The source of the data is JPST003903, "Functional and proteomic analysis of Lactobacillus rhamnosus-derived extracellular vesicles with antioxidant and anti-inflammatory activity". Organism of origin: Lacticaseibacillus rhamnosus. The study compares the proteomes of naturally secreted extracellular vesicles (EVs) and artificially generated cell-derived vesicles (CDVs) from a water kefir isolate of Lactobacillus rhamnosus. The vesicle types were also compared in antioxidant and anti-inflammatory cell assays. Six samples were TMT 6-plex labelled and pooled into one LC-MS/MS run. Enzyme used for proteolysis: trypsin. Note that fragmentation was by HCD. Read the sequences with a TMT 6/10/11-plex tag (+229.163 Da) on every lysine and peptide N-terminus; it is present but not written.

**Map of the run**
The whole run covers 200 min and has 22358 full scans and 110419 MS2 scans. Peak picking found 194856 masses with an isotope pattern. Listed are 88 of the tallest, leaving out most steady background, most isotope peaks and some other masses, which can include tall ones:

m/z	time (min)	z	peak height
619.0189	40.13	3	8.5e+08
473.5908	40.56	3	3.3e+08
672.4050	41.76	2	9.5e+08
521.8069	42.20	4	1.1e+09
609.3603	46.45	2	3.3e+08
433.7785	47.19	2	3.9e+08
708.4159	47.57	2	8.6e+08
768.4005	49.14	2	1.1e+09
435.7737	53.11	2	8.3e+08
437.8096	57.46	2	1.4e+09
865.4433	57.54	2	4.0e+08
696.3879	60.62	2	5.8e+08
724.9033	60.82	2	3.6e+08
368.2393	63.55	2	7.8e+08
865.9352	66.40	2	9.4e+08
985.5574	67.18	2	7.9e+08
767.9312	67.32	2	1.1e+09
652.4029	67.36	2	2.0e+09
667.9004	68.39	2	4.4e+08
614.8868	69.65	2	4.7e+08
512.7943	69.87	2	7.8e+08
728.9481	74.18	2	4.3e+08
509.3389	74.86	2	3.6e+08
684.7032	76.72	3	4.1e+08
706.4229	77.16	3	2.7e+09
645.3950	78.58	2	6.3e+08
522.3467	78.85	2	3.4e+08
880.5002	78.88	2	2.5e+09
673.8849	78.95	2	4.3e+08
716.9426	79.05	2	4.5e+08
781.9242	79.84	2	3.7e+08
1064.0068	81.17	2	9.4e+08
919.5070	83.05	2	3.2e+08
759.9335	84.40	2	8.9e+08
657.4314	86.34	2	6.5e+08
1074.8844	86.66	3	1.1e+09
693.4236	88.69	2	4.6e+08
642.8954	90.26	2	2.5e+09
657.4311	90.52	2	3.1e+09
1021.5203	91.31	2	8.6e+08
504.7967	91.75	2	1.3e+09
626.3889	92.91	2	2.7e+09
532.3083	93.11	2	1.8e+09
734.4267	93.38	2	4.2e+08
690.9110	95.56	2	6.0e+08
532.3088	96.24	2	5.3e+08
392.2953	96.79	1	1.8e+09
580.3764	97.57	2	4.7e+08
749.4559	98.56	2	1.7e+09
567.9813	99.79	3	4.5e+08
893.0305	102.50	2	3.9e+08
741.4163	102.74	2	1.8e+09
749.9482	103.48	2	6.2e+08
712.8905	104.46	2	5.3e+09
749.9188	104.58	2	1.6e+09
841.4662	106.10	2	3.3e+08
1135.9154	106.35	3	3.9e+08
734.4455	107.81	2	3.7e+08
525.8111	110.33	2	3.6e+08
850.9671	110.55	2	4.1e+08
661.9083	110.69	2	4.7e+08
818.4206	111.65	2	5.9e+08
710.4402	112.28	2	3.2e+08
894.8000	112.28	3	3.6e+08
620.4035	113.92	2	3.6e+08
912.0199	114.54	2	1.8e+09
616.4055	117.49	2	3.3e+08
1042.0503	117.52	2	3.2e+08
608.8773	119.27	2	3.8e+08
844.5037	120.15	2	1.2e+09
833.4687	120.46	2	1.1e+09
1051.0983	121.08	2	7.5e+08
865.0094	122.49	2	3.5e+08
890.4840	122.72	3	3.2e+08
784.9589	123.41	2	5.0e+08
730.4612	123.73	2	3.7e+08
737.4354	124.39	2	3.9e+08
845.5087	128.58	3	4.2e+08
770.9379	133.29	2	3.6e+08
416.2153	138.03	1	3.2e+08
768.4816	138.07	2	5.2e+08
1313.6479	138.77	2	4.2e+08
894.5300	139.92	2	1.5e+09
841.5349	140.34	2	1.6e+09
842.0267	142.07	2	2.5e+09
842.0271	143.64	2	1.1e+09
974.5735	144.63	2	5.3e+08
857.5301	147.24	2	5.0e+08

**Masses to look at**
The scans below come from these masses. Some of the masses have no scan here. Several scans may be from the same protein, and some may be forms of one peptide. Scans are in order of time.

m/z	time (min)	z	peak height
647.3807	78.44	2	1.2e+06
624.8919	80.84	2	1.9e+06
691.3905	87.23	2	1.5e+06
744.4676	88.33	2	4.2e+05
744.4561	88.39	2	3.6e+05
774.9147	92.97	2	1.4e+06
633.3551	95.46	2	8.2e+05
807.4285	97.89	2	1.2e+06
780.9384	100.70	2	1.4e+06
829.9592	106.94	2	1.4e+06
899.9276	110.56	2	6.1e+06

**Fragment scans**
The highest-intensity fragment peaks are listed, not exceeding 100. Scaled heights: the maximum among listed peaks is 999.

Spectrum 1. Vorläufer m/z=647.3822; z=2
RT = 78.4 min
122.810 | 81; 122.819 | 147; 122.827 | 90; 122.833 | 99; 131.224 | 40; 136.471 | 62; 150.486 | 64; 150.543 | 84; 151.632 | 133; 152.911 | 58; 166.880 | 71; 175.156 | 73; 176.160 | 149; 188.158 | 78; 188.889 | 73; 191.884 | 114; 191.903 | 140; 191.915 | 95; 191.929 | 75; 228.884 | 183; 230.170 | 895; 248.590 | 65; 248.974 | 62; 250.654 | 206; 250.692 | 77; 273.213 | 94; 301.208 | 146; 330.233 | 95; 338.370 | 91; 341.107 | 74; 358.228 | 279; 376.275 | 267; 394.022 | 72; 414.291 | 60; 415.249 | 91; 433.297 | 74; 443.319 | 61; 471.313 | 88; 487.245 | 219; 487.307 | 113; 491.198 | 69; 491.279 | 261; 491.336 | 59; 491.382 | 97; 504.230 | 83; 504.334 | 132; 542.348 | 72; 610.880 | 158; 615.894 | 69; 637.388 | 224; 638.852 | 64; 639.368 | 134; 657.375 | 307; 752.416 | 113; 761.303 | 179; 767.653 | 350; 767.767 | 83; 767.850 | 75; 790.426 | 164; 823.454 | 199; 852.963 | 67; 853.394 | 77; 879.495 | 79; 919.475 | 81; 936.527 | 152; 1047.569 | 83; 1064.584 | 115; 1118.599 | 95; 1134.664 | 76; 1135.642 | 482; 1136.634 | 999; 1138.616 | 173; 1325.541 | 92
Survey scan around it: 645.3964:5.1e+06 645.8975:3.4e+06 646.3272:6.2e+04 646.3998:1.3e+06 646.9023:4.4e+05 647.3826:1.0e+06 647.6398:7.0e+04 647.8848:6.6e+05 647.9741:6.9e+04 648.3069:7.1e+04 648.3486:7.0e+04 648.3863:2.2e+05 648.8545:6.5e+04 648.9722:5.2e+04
Identified fragments: y1 at 376.275, y3 at 637.388, y4 at 752.416, y5 at 823.454, y6 at 936.527, b1 at 358.228, b2 at 471.313, b3 at 542.348, b4 at 657.375, b4-H2O at 639.368, a1 at 330.233, a2 at 443.319, cleaved tag at 230.170
Top candidate: QIADFNK
Confidence in the match: confident, 99%

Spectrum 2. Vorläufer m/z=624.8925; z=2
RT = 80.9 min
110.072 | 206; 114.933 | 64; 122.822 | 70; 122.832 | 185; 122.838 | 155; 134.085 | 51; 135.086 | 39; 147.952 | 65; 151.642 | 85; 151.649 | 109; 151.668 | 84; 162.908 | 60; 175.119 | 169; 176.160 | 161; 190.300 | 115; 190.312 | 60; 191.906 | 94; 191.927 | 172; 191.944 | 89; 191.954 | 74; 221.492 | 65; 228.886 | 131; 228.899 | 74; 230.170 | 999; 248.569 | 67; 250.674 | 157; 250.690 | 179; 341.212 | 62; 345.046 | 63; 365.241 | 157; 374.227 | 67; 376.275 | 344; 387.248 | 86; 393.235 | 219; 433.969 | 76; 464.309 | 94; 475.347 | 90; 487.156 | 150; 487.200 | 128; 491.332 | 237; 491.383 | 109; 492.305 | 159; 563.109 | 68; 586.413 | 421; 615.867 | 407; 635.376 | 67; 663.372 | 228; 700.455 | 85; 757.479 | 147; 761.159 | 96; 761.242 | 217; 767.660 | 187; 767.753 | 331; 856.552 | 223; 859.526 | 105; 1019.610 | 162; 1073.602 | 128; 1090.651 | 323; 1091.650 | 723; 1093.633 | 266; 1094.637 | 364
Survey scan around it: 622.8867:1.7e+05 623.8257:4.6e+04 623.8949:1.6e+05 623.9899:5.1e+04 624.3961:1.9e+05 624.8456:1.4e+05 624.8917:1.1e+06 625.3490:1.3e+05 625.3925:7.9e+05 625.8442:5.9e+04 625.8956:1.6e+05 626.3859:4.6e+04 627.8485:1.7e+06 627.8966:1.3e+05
Identified fragments: y1 at 376.275, y3 at 586.413, y4 at 700.455, y5 at 757.479, y6 at 856.552, b1 at 393.235, b2 at 492.305, b4 at 663.372, a1 at 365.241, a2 at 464.309, a4 at 635.376, cleaved tag at 230.170
Top candidate: YVGNPLK
Confidence in the match: confident, 99%

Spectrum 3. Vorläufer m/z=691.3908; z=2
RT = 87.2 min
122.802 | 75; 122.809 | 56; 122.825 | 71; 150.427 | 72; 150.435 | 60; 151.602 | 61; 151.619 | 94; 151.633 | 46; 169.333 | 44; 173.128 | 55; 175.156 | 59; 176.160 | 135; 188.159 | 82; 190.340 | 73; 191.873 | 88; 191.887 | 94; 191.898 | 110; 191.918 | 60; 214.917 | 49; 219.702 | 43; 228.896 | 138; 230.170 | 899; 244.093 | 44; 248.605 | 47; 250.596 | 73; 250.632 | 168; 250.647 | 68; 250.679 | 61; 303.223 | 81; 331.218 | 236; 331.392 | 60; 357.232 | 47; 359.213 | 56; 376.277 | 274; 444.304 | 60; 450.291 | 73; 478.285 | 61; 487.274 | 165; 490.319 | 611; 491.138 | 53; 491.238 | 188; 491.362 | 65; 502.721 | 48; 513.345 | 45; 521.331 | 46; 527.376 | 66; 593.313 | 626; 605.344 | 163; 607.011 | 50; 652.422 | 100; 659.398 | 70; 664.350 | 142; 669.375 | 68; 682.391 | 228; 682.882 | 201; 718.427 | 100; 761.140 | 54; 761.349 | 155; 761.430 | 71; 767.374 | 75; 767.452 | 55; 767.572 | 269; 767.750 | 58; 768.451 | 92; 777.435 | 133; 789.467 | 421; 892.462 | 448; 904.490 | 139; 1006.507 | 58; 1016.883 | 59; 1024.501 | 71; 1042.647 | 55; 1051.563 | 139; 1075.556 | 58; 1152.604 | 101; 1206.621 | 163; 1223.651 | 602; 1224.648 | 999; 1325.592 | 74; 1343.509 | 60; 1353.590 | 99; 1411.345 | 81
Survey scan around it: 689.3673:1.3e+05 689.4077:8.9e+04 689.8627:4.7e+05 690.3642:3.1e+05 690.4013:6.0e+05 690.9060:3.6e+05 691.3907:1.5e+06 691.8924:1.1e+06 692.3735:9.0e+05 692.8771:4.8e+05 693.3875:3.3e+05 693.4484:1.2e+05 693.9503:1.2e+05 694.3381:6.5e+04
Identified fragments: y1 at 376.277, y2 at 490.319, y3 at 605.344, y4 at 718.427, y5 at 789.467, y6 at 904.490, y7 at 1051.563, b1 at 331.218, b2 at 478.285, b3 at 593.313, b4 at 664.350, b5 at 777.435, b6 at 892.462, b7 at 1006.507, a1 at 303.223, a2 at 450.291, p-H2O++ at 682.391, p-NH3++ at 682.882, cleaved tag at 230.170
Top candidate: TFDALDNK
Confidence in the match: confident, 99%

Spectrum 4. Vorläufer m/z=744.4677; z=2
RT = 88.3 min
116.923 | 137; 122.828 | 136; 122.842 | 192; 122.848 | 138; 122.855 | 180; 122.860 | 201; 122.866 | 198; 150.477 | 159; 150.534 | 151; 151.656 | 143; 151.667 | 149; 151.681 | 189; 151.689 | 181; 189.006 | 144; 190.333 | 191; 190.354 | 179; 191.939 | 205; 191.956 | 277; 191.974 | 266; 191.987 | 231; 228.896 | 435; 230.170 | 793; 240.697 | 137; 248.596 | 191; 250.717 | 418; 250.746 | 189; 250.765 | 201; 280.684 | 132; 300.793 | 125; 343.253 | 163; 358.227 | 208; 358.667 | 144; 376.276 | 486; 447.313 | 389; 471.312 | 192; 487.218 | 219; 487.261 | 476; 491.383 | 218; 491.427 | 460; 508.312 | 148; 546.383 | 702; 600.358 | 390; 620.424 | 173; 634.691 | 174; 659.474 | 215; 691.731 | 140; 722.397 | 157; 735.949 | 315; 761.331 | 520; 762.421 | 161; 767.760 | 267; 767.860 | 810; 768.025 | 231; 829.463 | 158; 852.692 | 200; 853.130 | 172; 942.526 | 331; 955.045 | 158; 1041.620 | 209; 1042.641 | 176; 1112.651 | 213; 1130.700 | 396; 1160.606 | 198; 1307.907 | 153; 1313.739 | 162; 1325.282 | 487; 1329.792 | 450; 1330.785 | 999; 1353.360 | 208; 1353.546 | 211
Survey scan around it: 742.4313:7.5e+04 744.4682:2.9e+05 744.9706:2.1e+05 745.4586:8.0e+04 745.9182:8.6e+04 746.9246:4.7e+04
Identified fragments: y1 at 376.276, y2 at 447.313, y3 at 546.383, y4 at 659.474, y8 at 1130.700, b1 at 358.227, b2 at 471.312, b3 at 600.358, b5 at 829.463, b7 at 1041.620, b8 at 1112.651, p-NH3++ at 735.949, cleaved tag at 230.170
Top candidate: QLETQLVAK
Confidence in the match: confident, 99%

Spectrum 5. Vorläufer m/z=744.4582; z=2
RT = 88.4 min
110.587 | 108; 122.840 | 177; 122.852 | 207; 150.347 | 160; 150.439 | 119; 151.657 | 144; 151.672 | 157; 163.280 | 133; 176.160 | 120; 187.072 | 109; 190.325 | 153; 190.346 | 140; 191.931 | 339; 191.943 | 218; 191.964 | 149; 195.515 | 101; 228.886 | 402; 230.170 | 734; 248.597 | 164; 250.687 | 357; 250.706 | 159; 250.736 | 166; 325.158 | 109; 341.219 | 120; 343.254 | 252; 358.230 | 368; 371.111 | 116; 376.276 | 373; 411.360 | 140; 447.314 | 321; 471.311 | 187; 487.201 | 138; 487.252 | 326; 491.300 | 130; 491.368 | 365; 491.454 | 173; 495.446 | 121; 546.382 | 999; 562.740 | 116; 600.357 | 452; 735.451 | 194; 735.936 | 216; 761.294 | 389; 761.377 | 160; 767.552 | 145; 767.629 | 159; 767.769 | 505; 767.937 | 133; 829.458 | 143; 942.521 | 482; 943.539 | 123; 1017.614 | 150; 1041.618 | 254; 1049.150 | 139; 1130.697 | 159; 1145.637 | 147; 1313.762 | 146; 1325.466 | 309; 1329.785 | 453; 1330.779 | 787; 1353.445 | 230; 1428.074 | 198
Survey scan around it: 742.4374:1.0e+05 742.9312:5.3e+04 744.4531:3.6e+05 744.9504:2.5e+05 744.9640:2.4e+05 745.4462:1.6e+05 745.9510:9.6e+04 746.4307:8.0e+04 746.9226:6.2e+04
The same precursor as scan 4 and at about the same time. Shared peaks include scan 4's b2, b3, b5, b7, y1, y2, y3 and y8.
Identified fragments: y1 at 376.276, y2 at 447.314, y3 at 546.382, y7 at 1017.614, y8 at 1130.697, b1 at 358.230, b2 at 471.311, b3 at 600.357, b5 at 829.458, b7 at 1041.618, p-H2O++ at 735.451, internal QLV at 341.219, cleaved tag at 230.170
Top candidate: QLETQLVAK
Confidence in the match: probable, 90%

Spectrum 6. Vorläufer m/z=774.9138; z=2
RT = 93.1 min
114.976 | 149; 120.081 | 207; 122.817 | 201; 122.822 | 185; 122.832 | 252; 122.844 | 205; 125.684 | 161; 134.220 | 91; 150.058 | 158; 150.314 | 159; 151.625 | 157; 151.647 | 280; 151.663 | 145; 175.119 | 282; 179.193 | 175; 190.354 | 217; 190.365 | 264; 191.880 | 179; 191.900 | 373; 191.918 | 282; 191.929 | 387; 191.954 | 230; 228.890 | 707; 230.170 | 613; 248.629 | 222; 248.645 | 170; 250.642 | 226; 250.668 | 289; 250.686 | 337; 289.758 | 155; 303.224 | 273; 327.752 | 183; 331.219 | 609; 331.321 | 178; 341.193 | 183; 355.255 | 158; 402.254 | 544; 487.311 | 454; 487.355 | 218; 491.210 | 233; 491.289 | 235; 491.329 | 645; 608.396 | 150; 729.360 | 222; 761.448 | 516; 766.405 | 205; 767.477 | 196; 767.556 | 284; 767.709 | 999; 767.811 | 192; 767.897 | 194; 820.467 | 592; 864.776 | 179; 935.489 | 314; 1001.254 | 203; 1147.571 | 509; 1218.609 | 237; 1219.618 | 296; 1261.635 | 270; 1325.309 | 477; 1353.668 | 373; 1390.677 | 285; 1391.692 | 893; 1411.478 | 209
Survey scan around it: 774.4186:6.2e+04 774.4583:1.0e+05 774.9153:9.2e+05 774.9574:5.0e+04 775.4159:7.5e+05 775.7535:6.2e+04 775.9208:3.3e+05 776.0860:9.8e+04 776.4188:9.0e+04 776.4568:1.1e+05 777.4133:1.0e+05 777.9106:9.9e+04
Identified fragments: y1 at 175.119, y7 at 820.467, y8 at 935.489, y10 at 1147.571, y11 at 1218.609, b1 at 331.219, b2 at 402.254, b5 at 729.360, b10 at 1261.635, a1 at 303.224, p-NH3++ at 766.405, imm F at 120.081, cleaved tag at 230.170, y11 13C at 1219.618
Top candidate: TAPDDASFVQLR
Confidence in the match: likely, 80%

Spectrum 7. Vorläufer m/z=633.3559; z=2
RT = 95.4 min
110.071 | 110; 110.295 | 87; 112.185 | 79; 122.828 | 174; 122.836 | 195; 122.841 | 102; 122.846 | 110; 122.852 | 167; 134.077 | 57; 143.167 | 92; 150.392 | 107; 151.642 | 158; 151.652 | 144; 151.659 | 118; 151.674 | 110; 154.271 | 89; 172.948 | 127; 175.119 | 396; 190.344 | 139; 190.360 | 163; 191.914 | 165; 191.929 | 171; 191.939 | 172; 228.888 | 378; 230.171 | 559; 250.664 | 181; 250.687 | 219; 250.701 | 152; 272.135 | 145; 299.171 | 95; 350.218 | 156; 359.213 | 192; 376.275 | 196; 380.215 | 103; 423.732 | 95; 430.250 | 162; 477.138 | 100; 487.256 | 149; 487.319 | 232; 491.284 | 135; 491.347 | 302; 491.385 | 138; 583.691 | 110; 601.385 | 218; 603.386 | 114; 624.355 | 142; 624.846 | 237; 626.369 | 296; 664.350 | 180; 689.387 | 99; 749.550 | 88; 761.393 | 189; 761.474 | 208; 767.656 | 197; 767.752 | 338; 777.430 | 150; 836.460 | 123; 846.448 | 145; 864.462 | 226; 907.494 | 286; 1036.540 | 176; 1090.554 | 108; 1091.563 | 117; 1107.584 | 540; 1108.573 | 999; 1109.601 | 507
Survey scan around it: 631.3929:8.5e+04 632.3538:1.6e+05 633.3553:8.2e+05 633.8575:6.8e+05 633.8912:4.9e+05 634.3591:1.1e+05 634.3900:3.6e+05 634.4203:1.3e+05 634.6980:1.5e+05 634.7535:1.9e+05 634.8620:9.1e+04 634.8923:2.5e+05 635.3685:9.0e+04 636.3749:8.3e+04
Identified fragments: y1 at 175.119, y6 at 689.387, y7 at 836.460, y8 at 907.494, b1 at 359.213, b2 at 430.250, b4 at 664.350, b5 at 777.430, b6 at 864.462, y2-NH3 at 272.135, b6-H2O at 846.448, p-H2O++ at 624.355, p-NH3++ at 624.846, cleaved tag at 230.171
Top candidate: EAFSLSINR
Confidence in the match: confident, 99%

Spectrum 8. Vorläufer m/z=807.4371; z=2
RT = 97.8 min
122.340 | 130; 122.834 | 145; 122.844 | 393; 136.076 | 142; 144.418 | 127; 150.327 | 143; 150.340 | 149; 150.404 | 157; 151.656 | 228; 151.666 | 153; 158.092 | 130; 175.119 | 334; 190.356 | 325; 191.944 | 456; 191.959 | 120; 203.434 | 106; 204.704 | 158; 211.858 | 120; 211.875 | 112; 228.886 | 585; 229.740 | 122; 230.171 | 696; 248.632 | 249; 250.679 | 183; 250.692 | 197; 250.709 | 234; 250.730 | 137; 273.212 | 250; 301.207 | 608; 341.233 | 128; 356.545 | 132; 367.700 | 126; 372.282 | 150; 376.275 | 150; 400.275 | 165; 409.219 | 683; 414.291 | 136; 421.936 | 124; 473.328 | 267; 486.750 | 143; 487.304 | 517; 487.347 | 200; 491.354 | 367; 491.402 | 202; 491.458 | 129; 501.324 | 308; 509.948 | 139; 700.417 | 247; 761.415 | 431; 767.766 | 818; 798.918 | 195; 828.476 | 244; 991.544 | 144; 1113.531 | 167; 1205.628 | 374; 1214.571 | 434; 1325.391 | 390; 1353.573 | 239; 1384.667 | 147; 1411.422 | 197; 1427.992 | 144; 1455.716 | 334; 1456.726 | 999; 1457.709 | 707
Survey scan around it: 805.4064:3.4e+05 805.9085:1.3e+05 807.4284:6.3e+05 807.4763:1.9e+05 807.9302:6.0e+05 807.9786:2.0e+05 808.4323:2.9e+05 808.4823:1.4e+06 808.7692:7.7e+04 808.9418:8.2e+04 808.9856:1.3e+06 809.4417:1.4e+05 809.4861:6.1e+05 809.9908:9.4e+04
Identified fragments: y1 at 175.119, y3 at 409.219, y9 at 1113.531, y10 at 1214.571, b1 at 301.207, b2 at 400.275, b3 at 501.324, b5 at 700.417, b6 at 828.476, b7 at 991.544, b9 at 1205.628, y1-NH3 at 158.092, a1 at 273.212, a2 at 372.282, a3 at 473.328, p-NH3++ at 798.918, imm Y at 136.076, cleaved tag at 230.171
Top candidate: AVTAQQYVDSFR
Confidence in the match: probable, 90%

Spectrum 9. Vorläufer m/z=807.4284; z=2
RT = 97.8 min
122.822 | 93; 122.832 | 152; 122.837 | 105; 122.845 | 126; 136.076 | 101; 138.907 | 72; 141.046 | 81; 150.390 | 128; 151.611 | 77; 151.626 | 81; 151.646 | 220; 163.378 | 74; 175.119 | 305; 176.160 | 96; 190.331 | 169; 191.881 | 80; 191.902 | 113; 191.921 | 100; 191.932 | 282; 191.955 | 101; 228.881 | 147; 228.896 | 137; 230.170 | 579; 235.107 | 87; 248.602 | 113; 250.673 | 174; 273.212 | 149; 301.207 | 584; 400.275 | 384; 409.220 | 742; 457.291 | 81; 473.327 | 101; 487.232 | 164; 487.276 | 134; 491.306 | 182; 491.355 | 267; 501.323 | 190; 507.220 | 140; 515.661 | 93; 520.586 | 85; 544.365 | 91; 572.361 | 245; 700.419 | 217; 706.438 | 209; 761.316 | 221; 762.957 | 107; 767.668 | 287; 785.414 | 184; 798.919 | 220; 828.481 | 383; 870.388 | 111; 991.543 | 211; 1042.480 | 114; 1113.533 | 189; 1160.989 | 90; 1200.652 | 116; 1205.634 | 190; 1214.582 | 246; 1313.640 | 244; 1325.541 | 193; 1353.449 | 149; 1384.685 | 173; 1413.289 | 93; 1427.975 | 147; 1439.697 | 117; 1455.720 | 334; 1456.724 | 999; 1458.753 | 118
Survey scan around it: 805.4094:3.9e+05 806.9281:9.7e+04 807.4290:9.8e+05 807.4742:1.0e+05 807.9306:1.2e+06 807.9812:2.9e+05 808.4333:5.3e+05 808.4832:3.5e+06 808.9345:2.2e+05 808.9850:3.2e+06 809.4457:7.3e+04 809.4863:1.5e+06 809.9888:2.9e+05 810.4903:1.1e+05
Same precursor as scan 8 and at about the same time. The peaks in common include scan 8's b5, b6, b7, b9, y1, y3, y9 and y10.
Identified fragments: y1 at 175.119, y3 at 409.220, y9 at 1113.533, y10 at 1214.582, y11 at 1313.640, b1 at 301.207, b2 at 400.275, b3 at 501.323, b4 at 572.361, b5 at 700.419, b6 at 828.481, b7 at 991.543, b9 at 1205.634, y4-NH3 at 507.220, a1 at 273.212, a3 at 473.327, a4 at 544.365, p-NH3++ at 798.919, imm Y at 136.076, cleaved tag at 230.170
Top candidate: AVTAQQYVDSFR
Confidence in the match: confident, 99%

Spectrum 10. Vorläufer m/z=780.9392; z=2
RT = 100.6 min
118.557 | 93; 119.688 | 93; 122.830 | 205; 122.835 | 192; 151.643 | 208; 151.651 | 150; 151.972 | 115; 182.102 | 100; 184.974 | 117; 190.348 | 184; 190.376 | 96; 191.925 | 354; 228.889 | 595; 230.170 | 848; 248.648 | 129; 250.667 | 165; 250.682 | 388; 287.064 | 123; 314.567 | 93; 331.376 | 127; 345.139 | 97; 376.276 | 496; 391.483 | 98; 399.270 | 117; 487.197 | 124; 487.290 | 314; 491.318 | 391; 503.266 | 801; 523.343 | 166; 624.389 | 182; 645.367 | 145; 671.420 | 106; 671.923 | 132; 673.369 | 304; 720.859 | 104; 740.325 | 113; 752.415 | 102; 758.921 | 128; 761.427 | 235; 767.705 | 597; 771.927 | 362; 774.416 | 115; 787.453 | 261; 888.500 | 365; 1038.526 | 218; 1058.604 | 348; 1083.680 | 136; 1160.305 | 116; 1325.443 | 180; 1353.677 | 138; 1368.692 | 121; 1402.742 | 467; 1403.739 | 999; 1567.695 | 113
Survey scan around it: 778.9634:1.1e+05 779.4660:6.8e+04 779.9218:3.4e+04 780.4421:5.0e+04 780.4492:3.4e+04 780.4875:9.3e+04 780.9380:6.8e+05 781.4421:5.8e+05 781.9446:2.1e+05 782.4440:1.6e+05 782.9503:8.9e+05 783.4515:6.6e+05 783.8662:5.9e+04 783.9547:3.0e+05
Identified fragments: y1 at 376.276, y2 at 523.343, y3 at 624.389, y4 at 787.453, y5 at 888.500, y7 at 1058.604, b3 at 503.266, b5 at 673.369, b6 at 774.416, b8 at 1038.526, p-H2O++ at 771.927, cleaved tag at 230.170
Top candidate: SADGLTYTFK
Confidence in the match: confident, 99%

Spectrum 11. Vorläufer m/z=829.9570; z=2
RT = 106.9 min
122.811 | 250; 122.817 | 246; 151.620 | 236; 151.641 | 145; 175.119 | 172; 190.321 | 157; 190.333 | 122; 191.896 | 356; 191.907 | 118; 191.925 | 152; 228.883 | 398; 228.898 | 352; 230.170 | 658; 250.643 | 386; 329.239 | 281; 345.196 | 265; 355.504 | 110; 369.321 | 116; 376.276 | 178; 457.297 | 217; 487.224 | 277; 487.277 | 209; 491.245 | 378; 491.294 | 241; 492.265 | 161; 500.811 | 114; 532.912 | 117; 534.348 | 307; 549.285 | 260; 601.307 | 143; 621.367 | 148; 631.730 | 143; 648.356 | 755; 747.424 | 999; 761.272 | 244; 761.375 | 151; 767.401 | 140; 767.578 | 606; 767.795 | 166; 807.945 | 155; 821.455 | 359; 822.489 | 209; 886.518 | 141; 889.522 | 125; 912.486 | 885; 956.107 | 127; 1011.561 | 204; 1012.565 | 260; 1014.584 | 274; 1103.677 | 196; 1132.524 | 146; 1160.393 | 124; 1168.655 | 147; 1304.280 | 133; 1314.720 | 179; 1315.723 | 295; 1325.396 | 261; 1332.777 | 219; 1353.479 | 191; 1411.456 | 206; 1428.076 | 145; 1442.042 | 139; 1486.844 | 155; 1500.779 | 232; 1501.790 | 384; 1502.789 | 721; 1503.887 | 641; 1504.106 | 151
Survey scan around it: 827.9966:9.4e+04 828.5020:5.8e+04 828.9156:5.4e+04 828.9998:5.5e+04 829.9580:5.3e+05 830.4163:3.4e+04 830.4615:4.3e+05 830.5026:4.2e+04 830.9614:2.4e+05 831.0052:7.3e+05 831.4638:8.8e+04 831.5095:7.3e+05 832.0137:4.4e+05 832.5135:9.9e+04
Identified fragments: y1 at 175.119, y5 at 601.307, y8 at 912.486, y9 at 1011.561, y12 at 1314.720, b1 at 345.196, b2 at 492.265, b3 at 549.285, b4 at 648.356, b5 at 747.424, p-NH3++ at 821.455, cleaved tag at 230.170, y9 13C at 1012.565
Top candidate: DFGVVPLTNPQSR
Confidence in the match: confident, 99%

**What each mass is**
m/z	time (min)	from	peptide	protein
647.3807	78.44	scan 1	QIADFNK	Peptide ABC transporter substrate-binding protein (A0A508YXM9)
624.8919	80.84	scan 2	YVGNPLK	Peptide ABC transporter substrate-binding protein (A0A508YXM9)
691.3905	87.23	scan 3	TFDALDNK	Peptide ABC transporter substrate-binding protein (A0A508YXM9)
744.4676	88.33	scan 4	QLETQLVAK	Peptide ABC transporter substrate-binding protein (A0A508YXM9)
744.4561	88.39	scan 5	QLETQLVAK	Peptide ABC transporter substrate-binding protein (A0A508YXM9)
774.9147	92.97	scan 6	TAPDDASFVQLR (uncertain)	Peptide ABC transporter substrate-binding protein (A0A508YXM9), if the peptide is right
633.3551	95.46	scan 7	EAFSLSINR	Peptide ABC transporter substrate-binding protein (A0A508YXM9)
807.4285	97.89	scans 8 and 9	AVTAQQYVDSFR	Peptide ABC transporter substrate-binding protein (A0A508YXM9)
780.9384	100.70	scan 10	SADGLTYTFK	Peptide ABC transporter substrate-binding protein (A0A508YXM9)
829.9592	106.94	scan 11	DFGVVPLTNPQSR	Peptide ABC transporter substrate-binding protein (A0A508YXM9)
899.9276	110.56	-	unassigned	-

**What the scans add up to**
- Scans 1, 2, 3, 4, 5, 7, 8, 9, 10 and 11: 8 peptides of Peptide ABC transporter substrate-binding protein (BWR10_09300, A0A508YXM9). These scans cover residues 92-101, 112-123, 275-281, 321-329, 362-368, 485-492 and 508-529 of its 556 residues. Scan 6 may belong here too.